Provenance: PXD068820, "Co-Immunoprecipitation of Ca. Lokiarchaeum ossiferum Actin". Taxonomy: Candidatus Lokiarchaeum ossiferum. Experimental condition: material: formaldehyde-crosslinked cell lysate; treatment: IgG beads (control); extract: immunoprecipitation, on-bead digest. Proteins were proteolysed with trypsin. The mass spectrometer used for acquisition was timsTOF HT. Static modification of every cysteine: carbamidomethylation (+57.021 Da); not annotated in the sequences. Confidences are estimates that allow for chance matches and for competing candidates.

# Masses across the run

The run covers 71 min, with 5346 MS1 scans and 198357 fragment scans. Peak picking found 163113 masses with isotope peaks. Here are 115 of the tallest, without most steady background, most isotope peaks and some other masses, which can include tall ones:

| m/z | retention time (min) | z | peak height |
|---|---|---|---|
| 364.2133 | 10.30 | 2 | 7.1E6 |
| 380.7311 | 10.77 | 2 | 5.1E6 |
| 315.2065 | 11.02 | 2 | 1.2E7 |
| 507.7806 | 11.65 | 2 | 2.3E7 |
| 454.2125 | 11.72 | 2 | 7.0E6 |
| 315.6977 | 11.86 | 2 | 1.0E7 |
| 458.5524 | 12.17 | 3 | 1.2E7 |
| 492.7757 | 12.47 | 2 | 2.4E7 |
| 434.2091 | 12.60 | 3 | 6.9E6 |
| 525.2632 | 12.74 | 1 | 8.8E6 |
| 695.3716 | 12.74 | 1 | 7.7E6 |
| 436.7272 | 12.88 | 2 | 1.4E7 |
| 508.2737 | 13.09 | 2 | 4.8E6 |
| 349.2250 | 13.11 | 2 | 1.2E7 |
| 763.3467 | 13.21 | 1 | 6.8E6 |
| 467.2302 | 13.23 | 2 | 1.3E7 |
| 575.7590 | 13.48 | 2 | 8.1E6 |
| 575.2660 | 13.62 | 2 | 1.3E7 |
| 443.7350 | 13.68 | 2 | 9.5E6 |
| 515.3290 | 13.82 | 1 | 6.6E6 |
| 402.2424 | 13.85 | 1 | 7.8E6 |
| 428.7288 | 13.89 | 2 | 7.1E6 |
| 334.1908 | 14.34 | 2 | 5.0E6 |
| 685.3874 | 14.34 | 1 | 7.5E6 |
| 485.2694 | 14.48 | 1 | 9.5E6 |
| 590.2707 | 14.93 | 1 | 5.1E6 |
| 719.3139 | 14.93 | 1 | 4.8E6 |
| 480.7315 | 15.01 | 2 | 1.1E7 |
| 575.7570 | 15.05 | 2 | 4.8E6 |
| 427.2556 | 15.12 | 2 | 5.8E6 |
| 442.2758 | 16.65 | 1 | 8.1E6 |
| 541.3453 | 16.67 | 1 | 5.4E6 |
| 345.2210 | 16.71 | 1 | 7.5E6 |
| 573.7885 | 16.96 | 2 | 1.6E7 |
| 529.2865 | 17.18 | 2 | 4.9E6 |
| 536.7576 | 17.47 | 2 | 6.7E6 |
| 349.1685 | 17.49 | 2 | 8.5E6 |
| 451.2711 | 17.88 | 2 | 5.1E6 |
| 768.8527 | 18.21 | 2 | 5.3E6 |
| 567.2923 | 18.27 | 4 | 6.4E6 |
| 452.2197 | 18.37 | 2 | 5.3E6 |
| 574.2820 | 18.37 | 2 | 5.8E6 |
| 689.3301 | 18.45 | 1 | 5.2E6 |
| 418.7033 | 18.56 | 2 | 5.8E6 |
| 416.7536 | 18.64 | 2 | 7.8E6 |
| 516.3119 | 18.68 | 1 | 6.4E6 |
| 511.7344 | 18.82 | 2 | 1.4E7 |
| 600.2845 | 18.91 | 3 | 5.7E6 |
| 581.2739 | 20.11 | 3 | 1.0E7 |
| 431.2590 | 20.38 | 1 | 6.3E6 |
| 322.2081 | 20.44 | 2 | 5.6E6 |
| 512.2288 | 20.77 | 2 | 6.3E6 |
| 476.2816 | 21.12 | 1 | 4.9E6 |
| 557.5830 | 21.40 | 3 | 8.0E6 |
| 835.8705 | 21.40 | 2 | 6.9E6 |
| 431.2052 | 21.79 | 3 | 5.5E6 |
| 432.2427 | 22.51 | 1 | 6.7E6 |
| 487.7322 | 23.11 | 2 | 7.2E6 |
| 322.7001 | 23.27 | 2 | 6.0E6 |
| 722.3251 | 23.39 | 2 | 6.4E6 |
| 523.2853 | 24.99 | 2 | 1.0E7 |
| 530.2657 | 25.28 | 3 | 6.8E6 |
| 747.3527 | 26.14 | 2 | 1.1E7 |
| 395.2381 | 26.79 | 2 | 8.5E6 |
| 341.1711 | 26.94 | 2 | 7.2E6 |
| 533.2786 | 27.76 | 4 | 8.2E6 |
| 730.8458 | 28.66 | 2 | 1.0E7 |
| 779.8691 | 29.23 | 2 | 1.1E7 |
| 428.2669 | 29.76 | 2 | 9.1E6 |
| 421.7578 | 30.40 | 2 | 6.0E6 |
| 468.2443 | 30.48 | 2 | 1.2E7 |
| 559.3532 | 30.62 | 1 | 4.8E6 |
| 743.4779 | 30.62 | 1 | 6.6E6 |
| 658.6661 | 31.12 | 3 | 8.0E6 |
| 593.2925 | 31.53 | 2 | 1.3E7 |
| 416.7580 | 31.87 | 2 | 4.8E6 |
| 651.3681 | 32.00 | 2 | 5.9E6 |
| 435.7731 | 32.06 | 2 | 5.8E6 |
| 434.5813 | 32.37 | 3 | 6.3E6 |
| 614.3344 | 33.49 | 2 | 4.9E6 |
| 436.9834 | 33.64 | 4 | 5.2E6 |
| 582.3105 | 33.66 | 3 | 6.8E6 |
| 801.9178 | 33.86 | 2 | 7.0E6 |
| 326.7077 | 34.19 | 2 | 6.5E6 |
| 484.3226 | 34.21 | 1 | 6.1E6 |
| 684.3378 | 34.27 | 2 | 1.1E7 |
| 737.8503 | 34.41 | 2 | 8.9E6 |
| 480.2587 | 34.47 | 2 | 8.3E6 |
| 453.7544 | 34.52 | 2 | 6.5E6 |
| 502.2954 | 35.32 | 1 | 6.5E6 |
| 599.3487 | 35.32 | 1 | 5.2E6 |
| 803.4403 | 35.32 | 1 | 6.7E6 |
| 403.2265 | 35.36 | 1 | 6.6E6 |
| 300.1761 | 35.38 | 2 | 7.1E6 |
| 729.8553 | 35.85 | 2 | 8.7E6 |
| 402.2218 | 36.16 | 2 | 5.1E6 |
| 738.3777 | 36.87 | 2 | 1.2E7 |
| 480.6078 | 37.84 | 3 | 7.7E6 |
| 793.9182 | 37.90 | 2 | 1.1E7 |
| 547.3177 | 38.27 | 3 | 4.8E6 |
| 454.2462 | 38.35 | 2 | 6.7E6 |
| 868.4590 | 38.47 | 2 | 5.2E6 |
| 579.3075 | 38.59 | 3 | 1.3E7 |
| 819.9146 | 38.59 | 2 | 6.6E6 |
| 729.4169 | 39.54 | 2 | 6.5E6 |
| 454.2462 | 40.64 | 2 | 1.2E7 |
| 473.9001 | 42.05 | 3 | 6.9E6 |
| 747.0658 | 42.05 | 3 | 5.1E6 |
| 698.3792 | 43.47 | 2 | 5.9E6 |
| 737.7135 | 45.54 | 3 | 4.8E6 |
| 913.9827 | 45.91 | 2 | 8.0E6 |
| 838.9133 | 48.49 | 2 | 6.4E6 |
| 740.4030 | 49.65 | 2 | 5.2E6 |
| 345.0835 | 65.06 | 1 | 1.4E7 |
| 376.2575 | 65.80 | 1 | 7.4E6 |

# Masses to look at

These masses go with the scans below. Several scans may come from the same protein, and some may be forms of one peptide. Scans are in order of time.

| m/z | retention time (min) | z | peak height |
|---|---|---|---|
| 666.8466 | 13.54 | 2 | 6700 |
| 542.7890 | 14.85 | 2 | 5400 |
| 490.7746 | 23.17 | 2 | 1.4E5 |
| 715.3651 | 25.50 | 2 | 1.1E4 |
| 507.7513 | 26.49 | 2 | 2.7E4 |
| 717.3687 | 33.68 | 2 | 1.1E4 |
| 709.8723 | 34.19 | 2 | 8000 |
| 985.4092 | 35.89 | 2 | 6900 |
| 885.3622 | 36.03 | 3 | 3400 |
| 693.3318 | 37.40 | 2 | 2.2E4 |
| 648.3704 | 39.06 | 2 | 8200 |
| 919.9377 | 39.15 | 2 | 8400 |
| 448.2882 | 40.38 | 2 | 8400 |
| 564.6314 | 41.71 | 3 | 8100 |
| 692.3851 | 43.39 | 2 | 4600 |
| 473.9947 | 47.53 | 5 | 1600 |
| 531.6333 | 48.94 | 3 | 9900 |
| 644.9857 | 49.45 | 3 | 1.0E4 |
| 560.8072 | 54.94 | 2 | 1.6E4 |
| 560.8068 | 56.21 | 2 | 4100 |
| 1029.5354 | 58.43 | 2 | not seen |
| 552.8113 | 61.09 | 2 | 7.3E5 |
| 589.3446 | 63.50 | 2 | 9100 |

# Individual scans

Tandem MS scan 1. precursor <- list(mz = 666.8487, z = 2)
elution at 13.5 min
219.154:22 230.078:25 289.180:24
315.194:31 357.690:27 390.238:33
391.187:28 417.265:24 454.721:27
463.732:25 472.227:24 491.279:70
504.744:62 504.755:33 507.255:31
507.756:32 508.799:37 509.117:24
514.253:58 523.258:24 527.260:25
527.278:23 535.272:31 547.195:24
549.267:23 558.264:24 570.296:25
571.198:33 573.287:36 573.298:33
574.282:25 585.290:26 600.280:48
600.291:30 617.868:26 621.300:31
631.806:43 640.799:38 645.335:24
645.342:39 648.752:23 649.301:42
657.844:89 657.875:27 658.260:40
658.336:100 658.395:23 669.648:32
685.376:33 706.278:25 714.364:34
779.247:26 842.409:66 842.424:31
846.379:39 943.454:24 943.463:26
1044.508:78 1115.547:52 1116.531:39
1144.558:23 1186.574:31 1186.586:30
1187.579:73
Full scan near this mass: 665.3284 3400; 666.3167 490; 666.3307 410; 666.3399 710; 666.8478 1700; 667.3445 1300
What each peak is:
y4	390.24
b4	472.23
y5	491.28
b9-NH3^2	514.25
b10-H2O^2	549.27
b11-NH3^2	585.29
b5	600.28
parent-H2O^2	657.84
parent-NH3^2	658.34
b7	842.41
b8	943.46
b9	1044.51
b10	1115.55
b11	1186.59
Call: RSNNQIETTAAK
Chance of being right: 0.99

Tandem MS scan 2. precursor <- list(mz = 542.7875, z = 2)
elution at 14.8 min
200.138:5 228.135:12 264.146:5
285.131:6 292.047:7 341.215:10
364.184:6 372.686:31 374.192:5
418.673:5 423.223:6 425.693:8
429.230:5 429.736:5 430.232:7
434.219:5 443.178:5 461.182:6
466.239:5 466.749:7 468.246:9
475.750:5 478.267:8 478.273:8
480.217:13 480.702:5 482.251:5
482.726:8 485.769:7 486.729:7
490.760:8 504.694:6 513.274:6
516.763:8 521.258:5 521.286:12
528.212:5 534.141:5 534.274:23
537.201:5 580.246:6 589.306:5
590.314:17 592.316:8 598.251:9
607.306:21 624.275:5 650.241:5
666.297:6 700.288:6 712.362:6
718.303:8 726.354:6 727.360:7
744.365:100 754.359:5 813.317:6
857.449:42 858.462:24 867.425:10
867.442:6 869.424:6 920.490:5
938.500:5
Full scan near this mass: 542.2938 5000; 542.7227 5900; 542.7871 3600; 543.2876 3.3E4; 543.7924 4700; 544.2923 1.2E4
What each peak is:
a2	200.14
b2	228.14
b3	341.22
y7^2	372.69
y8^2	429.23
b8^2	434.22
internal IHNT	466.24
b4	478.27
y9^2	485.77
parent-NH3^2	534.27
b5	592.32
y6	607.31
y7-H2O	726.35
y7	744.37
y8	857.45
b8	867.43
Call: NLIHNTSSAK
Chance of being right: 0.99

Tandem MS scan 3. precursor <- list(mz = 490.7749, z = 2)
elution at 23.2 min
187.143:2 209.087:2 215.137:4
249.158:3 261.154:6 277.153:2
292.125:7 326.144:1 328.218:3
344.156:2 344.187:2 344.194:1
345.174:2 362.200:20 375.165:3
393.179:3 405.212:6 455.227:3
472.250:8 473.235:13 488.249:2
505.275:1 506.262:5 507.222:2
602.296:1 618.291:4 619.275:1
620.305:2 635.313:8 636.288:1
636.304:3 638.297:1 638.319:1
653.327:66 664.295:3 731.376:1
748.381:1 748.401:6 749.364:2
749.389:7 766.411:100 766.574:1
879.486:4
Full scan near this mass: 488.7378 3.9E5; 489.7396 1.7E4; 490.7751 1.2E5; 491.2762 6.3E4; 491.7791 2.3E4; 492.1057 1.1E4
What each peak is:
a2	187.14
b2	215.14
b3-H2O	344.19
y3-NH3	345.17
b3	362.20
internal FEK	405.21
b4-H2O	473.24
y6-H2O	748.40
y6-NH3	749.39
y6	766.41
y7	879.49
Call: TIFEKNTK
Chance of being right: 0.80
Alternatives: another sequence or form 0.20

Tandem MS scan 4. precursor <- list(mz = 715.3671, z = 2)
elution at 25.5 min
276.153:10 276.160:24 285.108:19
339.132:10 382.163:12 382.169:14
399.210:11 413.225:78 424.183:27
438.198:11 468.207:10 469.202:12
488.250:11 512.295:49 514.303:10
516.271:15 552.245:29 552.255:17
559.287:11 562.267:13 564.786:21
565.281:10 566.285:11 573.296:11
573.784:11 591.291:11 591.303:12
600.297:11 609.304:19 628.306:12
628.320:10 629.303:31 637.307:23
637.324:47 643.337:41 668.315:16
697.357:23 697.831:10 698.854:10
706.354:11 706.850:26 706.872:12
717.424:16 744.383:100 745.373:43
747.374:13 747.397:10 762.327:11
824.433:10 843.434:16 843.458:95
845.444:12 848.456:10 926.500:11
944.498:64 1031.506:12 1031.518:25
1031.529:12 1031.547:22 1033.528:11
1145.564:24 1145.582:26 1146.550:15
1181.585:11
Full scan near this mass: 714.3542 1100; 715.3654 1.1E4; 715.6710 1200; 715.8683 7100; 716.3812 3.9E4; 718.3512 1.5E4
What each peak is: no ion series assigned
Call: unknown

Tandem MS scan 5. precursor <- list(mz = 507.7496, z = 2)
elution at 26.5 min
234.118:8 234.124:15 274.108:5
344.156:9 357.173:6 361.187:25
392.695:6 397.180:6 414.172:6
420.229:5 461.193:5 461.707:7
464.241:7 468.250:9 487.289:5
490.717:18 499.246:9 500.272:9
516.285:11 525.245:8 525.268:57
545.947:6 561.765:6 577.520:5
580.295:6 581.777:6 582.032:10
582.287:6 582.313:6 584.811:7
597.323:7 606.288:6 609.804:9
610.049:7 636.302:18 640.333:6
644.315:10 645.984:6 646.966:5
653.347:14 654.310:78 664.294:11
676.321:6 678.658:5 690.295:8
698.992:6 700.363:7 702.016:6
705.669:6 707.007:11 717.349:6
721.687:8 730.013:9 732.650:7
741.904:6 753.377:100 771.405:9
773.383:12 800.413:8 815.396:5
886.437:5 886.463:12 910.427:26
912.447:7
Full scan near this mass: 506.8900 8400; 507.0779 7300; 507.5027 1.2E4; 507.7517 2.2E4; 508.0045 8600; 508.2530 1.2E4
What each peak is:
a2	234.12
b3	361.19
y4	468.25
y5	525.27
y6-H2O	636.30
y6	654.31
y7	753.38
Call: NFVEGAYSK
Chance of being right: 0.99

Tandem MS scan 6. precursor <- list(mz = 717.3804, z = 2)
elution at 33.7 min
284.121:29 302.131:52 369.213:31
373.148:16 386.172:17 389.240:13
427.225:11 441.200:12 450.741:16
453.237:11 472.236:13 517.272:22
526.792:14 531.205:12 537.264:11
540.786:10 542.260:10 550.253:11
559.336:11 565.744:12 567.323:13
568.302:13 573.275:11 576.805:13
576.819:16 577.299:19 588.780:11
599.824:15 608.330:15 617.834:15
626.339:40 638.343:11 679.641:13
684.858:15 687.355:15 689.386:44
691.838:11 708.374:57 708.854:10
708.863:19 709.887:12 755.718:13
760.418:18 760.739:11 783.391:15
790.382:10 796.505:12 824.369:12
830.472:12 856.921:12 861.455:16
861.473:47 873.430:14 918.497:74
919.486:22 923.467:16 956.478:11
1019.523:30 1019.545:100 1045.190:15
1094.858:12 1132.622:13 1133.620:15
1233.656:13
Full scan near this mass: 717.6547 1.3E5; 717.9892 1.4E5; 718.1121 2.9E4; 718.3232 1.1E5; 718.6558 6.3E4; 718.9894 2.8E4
What each peak is:
b3-H2O	284.12
b3	302.13
y3	389.24
y9-H2O^2	450.74
y12-H2O^2	608.33
y6	689.39
parent-H2O^2	708.37
parent-NH3^2	708.86
y7	760.42
y8	861.47
b9	873.43
y9	918.50
b10-H2O	956.48
y10	1019.55
y11	1132.62
y11 13C	1133.62
y12	1233.66
Call: AETLTGTAQTALEK
Chance of being right: 0.99

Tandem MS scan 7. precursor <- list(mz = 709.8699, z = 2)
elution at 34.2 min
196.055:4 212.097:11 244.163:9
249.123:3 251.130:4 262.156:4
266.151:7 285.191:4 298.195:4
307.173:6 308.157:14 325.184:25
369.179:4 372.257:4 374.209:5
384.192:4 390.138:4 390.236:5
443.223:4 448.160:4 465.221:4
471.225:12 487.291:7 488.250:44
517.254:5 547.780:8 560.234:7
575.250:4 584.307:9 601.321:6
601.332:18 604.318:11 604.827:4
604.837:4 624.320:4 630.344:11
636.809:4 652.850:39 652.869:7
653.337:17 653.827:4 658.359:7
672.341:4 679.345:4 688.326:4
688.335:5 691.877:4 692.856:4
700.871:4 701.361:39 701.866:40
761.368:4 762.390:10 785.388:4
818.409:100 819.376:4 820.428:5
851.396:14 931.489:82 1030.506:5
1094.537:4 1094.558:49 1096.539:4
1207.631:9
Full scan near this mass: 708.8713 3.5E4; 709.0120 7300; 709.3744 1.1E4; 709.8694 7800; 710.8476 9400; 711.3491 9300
What each peak is:
y2	244.16
b3-H2O	307.17
b3-NH3	308.16
b3	325.18
y3	372.26
internal PLY	374.21
internal LYL	390.24
b4-NH3	471.23
internal PLYL	487.29
b4	488.25
y9^2	547.78
b5-NH3	584.31
b5	601.33
y10^2	604.32
y5	630.34
b11^2	636.81
y11^2	652.85
b6	658.36
parent-H2O^2	700.87
parent-NH3^2	701.36
parent-NH3^2 13C	701.87
y7	818.41
y8	931.49
y9	1094.56
y10	1207.63
Call: NPLYLGMEEKPK
Chance of being right: 0.99

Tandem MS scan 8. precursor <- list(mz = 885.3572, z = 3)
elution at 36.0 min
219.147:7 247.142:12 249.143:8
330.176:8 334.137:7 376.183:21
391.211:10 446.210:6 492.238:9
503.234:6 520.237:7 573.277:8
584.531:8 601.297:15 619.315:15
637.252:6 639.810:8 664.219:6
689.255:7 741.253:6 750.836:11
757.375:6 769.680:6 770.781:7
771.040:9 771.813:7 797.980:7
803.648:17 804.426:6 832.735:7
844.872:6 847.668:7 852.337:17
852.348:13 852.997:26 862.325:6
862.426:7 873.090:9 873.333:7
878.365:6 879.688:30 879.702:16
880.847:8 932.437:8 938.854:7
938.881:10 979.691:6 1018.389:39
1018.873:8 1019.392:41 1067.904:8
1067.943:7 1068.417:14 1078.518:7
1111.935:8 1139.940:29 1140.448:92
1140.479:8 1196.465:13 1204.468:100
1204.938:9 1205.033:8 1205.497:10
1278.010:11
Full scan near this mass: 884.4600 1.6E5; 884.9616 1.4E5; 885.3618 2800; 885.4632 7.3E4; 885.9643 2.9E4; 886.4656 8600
What each peak is:
a2	219.15
b2	247.14
internal FEG	334.14
b3	376.18
b5	520.24
b6-H2O	601.30
b6	619.32
b12^2	689.26
y22^3	852.34
parent-NH3^3	879.69
y15^2	880.85
y8	932.44
y17^2	1018.39
y18^2	1067.90
y20^2	1139.94
y21^2	1204.47
y22^2	1278.01
Call: VFEGSVCDEHGCACNDMDVVEPK
Chance of being right: 0.90

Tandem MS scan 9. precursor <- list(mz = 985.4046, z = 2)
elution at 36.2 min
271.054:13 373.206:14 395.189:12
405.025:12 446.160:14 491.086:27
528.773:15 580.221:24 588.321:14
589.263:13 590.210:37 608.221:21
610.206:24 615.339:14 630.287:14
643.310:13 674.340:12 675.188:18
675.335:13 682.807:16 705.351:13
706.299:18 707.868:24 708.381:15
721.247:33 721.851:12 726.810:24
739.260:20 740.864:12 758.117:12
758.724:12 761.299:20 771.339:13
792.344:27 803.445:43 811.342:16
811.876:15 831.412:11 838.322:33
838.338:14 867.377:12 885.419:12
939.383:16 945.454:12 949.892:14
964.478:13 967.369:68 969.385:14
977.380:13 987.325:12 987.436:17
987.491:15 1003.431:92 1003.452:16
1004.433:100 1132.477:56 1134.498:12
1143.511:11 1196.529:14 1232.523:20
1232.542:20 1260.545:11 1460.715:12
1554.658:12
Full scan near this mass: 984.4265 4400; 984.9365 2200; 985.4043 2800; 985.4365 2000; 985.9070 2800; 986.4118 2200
What each peak is:
y3	373.21
a5	580.22
b5-H2O	590.21
b5	608.22
b6-H2O	721.25
b6	739.26
y6	792.34
b7	838.32
b8	967.37
y8	1003.43
y8 13C	1004.43
y9	1132.48
Call: EGEEYMVEPNMQCPEK
Chance of being right: 0.90

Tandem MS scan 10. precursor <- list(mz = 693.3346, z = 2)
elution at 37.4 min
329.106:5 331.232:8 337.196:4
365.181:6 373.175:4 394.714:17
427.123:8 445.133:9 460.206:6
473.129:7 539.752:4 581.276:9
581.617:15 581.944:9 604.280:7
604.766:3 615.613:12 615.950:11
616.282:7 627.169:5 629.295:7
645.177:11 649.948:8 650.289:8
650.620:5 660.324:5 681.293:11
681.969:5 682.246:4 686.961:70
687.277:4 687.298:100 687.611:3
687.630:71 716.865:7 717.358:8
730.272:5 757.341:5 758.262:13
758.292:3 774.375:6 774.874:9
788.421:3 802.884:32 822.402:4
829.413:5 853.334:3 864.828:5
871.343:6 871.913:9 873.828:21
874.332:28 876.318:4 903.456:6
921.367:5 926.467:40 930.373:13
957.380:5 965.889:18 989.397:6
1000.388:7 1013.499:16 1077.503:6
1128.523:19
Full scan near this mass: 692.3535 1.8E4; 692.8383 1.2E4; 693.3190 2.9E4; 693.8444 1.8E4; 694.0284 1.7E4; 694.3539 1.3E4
What each peak is:
y3	365.18
b4	373.18
b5	460.21
y5	629.30
y7	829.41
y8	926.47
y9	1013.50
y10	1128.52
Call: GSIDSPSLTYSMK
Chance of being right: 0.90

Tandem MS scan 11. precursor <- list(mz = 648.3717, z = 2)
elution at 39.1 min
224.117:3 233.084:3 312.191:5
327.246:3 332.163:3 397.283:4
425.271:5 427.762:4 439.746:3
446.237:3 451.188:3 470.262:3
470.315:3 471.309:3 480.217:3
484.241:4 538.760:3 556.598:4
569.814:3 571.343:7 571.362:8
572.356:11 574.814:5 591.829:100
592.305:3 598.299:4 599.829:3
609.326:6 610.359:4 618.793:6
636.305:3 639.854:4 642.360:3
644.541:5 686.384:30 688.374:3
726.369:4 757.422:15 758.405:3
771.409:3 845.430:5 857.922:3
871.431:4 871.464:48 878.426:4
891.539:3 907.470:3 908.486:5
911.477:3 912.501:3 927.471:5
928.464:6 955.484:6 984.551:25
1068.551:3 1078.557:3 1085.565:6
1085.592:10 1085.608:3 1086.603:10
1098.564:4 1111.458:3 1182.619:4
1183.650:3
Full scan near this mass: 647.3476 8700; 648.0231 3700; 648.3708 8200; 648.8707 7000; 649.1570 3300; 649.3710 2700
What each peak is:
b3	312.19
a4	397.28
b4	425.27
y4	470.32
y5	571.36
y11^2	591.83
b6	610.36
parent-NH3^2	639.85
y6	686.38
y7	757.42
y8	871.46
y9	984.55
y10-NH3	1068.55
y10	1085.59
y10 13C	1086.60
Call: IPTINADTPVVR
Chance of being right: 0.99

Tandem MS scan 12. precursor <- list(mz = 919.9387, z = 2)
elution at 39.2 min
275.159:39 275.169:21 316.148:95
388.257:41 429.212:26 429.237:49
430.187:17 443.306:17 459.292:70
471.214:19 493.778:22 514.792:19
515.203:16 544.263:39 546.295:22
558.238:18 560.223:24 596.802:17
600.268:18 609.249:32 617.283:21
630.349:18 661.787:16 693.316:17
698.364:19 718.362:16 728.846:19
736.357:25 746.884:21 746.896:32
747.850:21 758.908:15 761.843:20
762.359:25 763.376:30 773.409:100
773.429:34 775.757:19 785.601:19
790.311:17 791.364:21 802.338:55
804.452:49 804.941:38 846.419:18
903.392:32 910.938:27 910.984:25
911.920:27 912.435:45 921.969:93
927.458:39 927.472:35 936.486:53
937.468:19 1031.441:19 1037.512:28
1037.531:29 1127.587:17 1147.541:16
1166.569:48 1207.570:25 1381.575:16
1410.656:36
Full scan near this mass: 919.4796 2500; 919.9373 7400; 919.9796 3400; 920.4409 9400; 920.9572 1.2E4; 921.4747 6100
What each peak is:
y2	275.17
b3	316.15
y3	388.26
b4	429.24
y4	459.29
b5	544.26
y13^2	762.36
y7	773.41
b7	802.34
b8	903.39
parent-H2O^2	910.94
y8	936.49
y9	1037.53
y10	1166.57
y12	1410.66
Call: SDLIDEETYDQAAIQK
Chance of being right: 0.99

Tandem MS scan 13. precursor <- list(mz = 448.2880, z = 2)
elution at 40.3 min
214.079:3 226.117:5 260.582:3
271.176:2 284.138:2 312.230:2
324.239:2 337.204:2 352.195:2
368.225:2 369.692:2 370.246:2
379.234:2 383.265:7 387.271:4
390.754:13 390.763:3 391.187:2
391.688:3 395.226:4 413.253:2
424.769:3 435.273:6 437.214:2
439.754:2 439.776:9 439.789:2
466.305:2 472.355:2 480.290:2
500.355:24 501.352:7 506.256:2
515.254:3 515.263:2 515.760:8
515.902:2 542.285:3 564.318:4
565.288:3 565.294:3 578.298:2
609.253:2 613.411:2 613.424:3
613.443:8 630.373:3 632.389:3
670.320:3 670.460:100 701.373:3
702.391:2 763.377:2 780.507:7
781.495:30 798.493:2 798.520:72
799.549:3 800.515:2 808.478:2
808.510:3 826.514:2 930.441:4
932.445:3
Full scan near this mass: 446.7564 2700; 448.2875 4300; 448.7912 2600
What each peak is:
b2	226.12
y2-NH3	271.18
y3-NH3	370.25
internal GILV	383.27
y3	387.27
parent-NH3^2	439.78
y4	500.36
y5	613.44
y6	670.46
y7-NH3	781.50
y7	798.52
Call: PQGILVLR
Chance of being right: 0.99

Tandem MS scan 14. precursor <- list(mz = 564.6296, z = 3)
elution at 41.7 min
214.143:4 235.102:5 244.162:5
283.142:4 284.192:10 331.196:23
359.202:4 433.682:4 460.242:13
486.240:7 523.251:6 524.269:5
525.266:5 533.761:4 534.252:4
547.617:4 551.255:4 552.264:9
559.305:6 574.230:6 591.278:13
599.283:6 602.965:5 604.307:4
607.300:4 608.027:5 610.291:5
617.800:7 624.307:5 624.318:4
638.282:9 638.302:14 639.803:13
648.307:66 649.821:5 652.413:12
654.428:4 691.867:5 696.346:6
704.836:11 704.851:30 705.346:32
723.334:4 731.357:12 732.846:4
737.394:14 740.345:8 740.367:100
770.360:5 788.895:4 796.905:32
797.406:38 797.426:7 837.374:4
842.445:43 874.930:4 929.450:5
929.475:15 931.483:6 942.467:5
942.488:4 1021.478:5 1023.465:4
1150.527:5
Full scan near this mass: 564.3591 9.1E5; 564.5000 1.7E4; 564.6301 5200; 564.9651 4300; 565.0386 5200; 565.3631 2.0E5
What each peak is:
y2	244.16
b3	284.19
y3	331.20
y4	460.24
y9-NH3^2	525.27
y9^2	533.76
y5	559.31
y10^2	591.28
internal PWVES	599.28
y12-NH3^2	639.80
y12^2	648.31
y13-NH3^2	696.35
y13^2	704.85
y14-H2O^2	731.36
y14^2	740.37
y15^2	796.91
y15^2 13C	797.41
y7	842.45
y8	929.48
Call: VLALGGDHSPWVESPK
Chance of being right: 0.99

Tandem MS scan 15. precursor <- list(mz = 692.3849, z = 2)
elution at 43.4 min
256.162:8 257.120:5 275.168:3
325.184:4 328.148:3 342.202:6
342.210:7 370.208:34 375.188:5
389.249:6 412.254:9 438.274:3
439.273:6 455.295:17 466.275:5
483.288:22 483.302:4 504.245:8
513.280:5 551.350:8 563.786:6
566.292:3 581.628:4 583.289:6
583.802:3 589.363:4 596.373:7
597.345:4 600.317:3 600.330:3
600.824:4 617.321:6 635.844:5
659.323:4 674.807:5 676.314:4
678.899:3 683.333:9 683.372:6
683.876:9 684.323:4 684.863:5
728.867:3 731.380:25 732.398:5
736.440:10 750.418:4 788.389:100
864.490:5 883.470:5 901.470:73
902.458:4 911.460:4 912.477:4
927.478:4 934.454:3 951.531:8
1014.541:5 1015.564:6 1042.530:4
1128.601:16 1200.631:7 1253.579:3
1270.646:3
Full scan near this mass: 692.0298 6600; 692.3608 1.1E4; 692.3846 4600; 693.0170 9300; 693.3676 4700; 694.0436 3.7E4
What each peak is:
b3	256.16
a4	342.21
b4	370.21
internal ANIL	412.25
a5	455.30
b5-NH3	466.28
b5	483.29
y4	504.25
b6	596.37
y11^2	600.32
y11^2 13C	600.82
y5	617.32
y12^2	635.84
parent-H2O^2	683.37
parent-NH3^2	683.88
y6	731.38
b8-NH3	750.42
y7	788.39
y8-H2O	883.47
y8	901.47
y9	1014.54
y10	1128.60
Call: IAANILGNIENNK
Chance of being right: 0.99

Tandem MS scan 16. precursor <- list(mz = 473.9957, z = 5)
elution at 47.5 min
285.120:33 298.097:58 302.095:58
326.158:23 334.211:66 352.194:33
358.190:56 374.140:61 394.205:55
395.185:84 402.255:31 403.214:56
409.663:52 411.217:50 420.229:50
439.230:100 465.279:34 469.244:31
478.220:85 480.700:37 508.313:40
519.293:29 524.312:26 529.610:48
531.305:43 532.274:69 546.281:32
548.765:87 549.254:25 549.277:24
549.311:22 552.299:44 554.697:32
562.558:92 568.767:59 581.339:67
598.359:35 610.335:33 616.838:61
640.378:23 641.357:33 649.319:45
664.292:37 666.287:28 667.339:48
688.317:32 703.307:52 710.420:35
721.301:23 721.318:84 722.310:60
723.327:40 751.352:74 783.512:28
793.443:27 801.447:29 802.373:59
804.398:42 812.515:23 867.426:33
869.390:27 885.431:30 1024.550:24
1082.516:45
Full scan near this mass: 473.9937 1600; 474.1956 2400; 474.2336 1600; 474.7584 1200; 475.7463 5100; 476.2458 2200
What each peak is: no ion series assigned
Call: not identified
Several fragments fit a peptide of similar m/z: SLHTLFGDELCK/3 at m/z 473.90, with y3 420.23, b4 439.23, y5 664.29, y6 721.32, y9 1082.52

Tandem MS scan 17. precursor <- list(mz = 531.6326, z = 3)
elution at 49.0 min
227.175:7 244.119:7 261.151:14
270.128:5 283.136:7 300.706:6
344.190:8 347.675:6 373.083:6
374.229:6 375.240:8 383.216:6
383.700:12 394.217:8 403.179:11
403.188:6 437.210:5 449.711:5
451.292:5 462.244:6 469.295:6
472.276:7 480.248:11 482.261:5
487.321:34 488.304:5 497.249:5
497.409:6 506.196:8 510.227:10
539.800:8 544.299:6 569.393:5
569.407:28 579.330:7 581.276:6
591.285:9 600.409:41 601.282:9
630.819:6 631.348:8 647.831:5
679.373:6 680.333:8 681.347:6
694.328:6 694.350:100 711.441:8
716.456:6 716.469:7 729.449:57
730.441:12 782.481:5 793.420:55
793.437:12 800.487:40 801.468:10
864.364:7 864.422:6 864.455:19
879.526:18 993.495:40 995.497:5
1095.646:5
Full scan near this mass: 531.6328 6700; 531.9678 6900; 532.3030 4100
What each peak is:
internal IL	227.18
y2	261.15
y5^2	300.71
b7^2	347.68
b5-H2O	462.24
b5	480.25
y4	487.32
b10^2	497.25
b6	579.33
y5	600.41
b7	694.35
y6-H2O	711.44
y6	729.45
y7-H2O	782.48
b8	793.42
y7	800.49
b9	864.46
b10	993.50
y10-H2O	1095.65
Call: AISHAVDVAEILINK
Chance of being right: 0.99

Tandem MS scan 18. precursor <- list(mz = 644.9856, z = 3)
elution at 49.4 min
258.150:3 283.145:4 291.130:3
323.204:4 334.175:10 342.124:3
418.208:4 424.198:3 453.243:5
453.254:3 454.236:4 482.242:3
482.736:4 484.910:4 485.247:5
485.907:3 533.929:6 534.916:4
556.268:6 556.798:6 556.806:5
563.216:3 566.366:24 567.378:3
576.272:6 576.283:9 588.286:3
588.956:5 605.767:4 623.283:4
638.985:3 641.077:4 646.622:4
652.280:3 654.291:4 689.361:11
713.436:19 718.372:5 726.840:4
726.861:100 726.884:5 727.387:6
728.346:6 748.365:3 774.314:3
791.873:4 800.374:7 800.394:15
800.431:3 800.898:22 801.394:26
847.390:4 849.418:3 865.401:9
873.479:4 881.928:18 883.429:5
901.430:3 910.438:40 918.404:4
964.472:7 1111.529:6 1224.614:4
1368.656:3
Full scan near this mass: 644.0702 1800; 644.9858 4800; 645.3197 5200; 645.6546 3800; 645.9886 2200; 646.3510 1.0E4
What each peak is:
b3	334.18
y13^3	533.93
y4	576.28
y14^3	588.29
parent-H2O^3	638.99
y5	689.36
y12^2	726.86
y13-NH3^2	791.87
y13^2	800.39
y13^2 13C	800.90
y13^2 13C2	801.39
y7	873.48
y14^2	881.93
y15-H2O^2	901.43
y15^2	910.44
Call: IGYFPEDTHAILWNEK
Chance of being right: 0.90

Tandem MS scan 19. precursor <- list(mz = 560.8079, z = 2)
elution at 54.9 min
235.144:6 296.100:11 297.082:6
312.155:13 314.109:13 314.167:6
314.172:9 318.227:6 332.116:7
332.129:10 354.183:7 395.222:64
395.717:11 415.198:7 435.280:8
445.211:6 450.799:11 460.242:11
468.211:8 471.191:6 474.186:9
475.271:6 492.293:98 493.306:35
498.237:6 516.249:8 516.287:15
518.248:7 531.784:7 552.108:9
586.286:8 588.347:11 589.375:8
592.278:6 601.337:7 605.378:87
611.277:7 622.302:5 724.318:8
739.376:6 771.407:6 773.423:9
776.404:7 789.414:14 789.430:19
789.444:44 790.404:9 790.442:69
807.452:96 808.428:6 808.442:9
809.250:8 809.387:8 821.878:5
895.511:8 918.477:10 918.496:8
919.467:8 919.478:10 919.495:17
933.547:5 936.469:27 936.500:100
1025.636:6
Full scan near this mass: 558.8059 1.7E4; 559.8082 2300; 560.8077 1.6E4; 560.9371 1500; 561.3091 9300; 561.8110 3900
What each peak is:
b3	314.17
y6-NH3^2	395.72
y3	435.28
internal LEW(ox)	445.21
y7-NH3^2	460.24
y4-NH3	475.27
y4	492.29
b4-H2O	498.24
b4	516.25
y8-H2O^2	516.29
y5-NH3	588.35
y5	605.38
y6	807.45
y7-H2O	918.48
y7-NH3	919.47
y7-H2O 13C	919.48
y7	936.50
Call: ALEW(ox)LGFIR
Chance of being right: 0.90

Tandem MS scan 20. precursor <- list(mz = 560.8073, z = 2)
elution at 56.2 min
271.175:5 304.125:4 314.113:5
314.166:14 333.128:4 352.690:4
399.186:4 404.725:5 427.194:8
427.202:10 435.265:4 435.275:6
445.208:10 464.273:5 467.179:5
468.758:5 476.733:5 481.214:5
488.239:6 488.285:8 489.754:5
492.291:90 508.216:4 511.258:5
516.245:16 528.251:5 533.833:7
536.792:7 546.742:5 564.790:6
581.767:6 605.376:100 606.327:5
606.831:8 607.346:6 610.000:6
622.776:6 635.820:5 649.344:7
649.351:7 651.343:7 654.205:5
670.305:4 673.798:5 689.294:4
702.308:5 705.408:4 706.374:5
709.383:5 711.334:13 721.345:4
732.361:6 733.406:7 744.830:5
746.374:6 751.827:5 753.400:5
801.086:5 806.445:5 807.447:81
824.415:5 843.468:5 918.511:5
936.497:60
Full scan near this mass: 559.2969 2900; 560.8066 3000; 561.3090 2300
Same precursor as scan 19. Shared peaks include that scan's b3, b4, y3, y4, y5, y6 and y7.
What each peak is:
y2-NH3	271.18
b3	314.17
internal LEW(ox)-H2O	427.19
y3	435.28
internal LEW(ox)	445.21
y7^2	468.76
y4	492.29
b4	516.25
y5	605.38
y6	807.45
y7	936.50
Call: ALEW(ox)LGFIR
Chance of being right: 0.90

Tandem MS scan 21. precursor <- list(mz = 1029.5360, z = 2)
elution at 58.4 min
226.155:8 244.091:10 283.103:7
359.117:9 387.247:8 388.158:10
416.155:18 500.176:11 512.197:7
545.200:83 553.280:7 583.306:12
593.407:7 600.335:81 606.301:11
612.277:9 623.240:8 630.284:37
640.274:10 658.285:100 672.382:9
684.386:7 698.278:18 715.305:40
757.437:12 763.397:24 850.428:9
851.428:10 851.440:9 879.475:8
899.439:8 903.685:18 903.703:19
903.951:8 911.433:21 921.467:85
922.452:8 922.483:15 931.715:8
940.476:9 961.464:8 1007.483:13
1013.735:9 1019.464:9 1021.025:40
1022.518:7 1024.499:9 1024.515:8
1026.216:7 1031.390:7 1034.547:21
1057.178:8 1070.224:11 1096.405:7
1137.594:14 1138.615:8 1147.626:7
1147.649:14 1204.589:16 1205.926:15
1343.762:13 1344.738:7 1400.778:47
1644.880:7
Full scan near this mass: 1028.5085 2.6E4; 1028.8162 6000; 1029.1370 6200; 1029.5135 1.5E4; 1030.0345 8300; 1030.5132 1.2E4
What each peak is:
internal NE	244.09
a3	388.16
b3	416.16
b4	545.20
y5-NH3	583.31
y5	600.34
a5	630.28
b5-H2O	640.27
b5	658.29
y12^2	672.38
b6-NH3	698.28
b6	715.31
y14^2	757.44
y6	763.40
y7	850.43
y7 13C	851.43
b8	911.43
y8	921.47
b9-NH3	1007.48
parent-NH3^2	1021.03
b9	1024.52
y9	1034.55
b10	1137.59
y10	1147.63
y12	1343.76
y13	1400.78
Call: WDNEIGPVLIASYPENLK
Chance of being right: 0.99

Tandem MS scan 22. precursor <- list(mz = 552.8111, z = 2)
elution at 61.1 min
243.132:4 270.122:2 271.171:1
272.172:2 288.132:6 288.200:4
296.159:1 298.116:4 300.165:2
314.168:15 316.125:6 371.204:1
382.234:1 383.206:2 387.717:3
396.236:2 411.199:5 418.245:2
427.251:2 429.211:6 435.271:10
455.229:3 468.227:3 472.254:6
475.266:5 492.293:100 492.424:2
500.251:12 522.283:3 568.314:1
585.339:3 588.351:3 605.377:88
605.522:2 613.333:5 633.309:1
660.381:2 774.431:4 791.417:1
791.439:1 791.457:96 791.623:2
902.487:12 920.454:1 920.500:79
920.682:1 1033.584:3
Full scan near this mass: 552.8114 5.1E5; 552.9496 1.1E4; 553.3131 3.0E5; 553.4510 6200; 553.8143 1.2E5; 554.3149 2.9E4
Against scan 20, this peptide measures about 15.99 Da lighter. Recurring here: that scan's b3, y3, y4 and y5. Moved by the same mass: scan 20's b4 to 500.25, y6 to 791.46, y7 to 920.50.
What each peak is:
internal LE	243.13
y2	288.20
b3-H2O	296.16
b3	314.17
y6-NH3^2	387.72
y6^2	396.24
internal LEW-H2O	411.20
y3-NH3	418.25
internal LEW	429.21
y3	435.27
a4	472.25
y4-NH3	475.27
y4	492.29
b4	500.25
a5	585.34
y5-NH3	588.35
y5	605.38
b5	613.33
y6-NH3	774.43
y6	791.46
y7-H2O	902.49
y7	920.50
y8	1033.58
Call: ALEWLGFIR
Chance of being right: 0.99

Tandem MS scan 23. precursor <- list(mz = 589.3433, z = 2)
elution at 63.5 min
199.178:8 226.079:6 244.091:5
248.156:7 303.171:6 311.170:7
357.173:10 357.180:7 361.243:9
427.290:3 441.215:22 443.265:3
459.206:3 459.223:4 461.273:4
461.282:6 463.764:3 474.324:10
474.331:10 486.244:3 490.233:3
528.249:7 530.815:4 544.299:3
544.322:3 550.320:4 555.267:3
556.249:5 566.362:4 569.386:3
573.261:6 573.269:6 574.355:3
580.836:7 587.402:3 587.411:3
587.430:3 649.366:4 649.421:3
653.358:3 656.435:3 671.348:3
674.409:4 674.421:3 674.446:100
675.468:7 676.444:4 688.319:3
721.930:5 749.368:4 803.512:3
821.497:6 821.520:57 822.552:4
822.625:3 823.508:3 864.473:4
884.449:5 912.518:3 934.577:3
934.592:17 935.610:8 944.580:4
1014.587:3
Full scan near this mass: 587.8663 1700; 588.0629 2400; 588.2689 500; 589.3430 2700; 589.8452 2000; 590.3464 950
What each peak is:
b2-H2O	226.08
b2	244.09
y2	248.16
b3	357.18
y3	361.24
internal SLIL	427.29
internal LFSL	461.27
y4	474.33
b4-H2O	486.24
b5-H2O	573.27
parent-NH3^2	580.84
y5	587.41
y6-H2O	656.44
y6	674.45
y7-H2O	803.51
y7	821.52
b8-H2O	912.52
y8	934.59
Call: ENLFSLILTK
Chance of being right: 0.99

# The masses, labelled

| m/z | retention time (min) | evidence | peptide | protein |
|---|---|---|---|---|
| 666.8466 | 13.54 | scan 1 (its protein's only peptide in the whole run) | RSNNQIETTAAK | gatD (rests on one peptide) |
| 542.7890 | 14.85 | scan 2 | NLIHNTSSAK | Metalloprotease TldD/E C-terminal domain-containing protein (A0ABY6HTS7) |
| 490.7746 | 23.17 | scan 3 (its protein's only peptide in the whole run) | TIFEKNTK (uncertain) | ATP-dependent RecD-like DNA helicase (A0ABY6HZD4), if the peptide is right (rests on one peptide) |
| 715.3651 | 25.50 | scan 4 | unknown | - |
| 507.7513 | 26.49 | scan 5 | NFVEGAYSK | GTP-binding protein (A0ABY6HZ16) |
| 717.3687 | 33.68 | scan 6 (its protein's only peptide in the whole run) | AETLTGTAQTALEK | Uncharacterized protein (A0ABY6HSK3) (rests on one peptide) |
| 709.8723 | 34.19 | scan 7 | NPLYLGMEEKPK | Metalloprotease TldD/E C-terminal domain-containing protein (A0ABY6HTS7) |
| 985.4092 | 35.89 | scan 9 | EGEEYMVEPNMQCPEK | TIGR04076 family protein (A0ABY6HTM7) |
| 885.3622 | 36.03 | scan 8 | VFEGSVCDEHGCACNDMDVVEPK | Desulfoferrodoxin ferrous iron-binding domain-containing protein (A0ABY6HNF0) |
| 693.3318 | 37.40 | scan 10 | GSIDSPSLTYSMK | SCP2 domain-containing protein (A0ABY6HUN1) |
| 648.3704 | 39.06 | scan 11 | IPTINADTPVVR | Metallohydrolase (A0ABY6HR24) |
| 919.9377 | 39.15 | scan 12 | SDLIDEETYDQAAIQK | GTP-binding protein (A0ABY6HZJ3) |
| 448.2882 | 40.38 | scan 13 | PQGILVLR | FUZ/MON1/HPS1 first Longin domain-containing protein (A0ABY6HLR8) |
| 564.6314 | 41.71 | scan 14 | VLALGGDHSPWVESPK | TIGR04076 family protein (A0ABY6HTM7) |
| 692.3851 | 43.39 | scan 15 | IAANILGNIENNK | FUZ/MON1/HPS1 first Longin domain-containing protein (A0ABY6HLR8) |
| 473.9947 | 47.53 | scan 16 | unknown | - |
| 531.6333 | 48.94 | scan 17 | AISHAVDVAEILINK | albA |
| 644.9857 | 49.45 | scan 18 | IGYFPEDTHAILWNEK | Uncharacterized protein (A0ABY6HXX8) |
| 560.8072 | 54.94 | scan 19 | ALEW(ox)LGFIR | - |
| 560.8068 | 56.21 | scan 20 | ALEW(ox)LGFIR | - |
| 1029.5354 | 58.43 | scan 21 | WDNEIGPVLIASYPENLK | FUZ/MON1/HPS1 first Longin domain-containing protein (A0ABY6HLR8) |
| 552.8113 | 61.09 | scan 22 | ALEWLGFIR | - |
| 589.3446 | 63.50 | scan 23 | ENLFSLILTK | Uncharacterized protein (A0ABY6HXX8) |

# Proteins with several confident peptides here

- Scans 2 and 7: 2 peptides of Metalloprotease TldD/E C-terminal domain-containing protein (NEF87_003203, A0ABY6HTS7). These scans cover residues 93-104 and 308-317 of its 457 residues.
- Scans 9 and 14: 2 peptides of TIGR04076 family protein (NEF87_003156, A0ABY6HTM7). These scans cover residues 41-56 and 71-86 of its 107 residues.
- Scans 13, 15 and 21: 3 peptides of FUZ/MON1/HPS1 first Longin domain-containing protein (NEF87_000732, A0ABY6HLR8). These scans cover residues 2-27 and 98-110 of its 125 residues.
- Scans 18 and 23: 2 peptides of Uncharacterized protein (NEF87_004662, A0ABY6HXX8). These scans cover residues 306-331 of its 431 residues.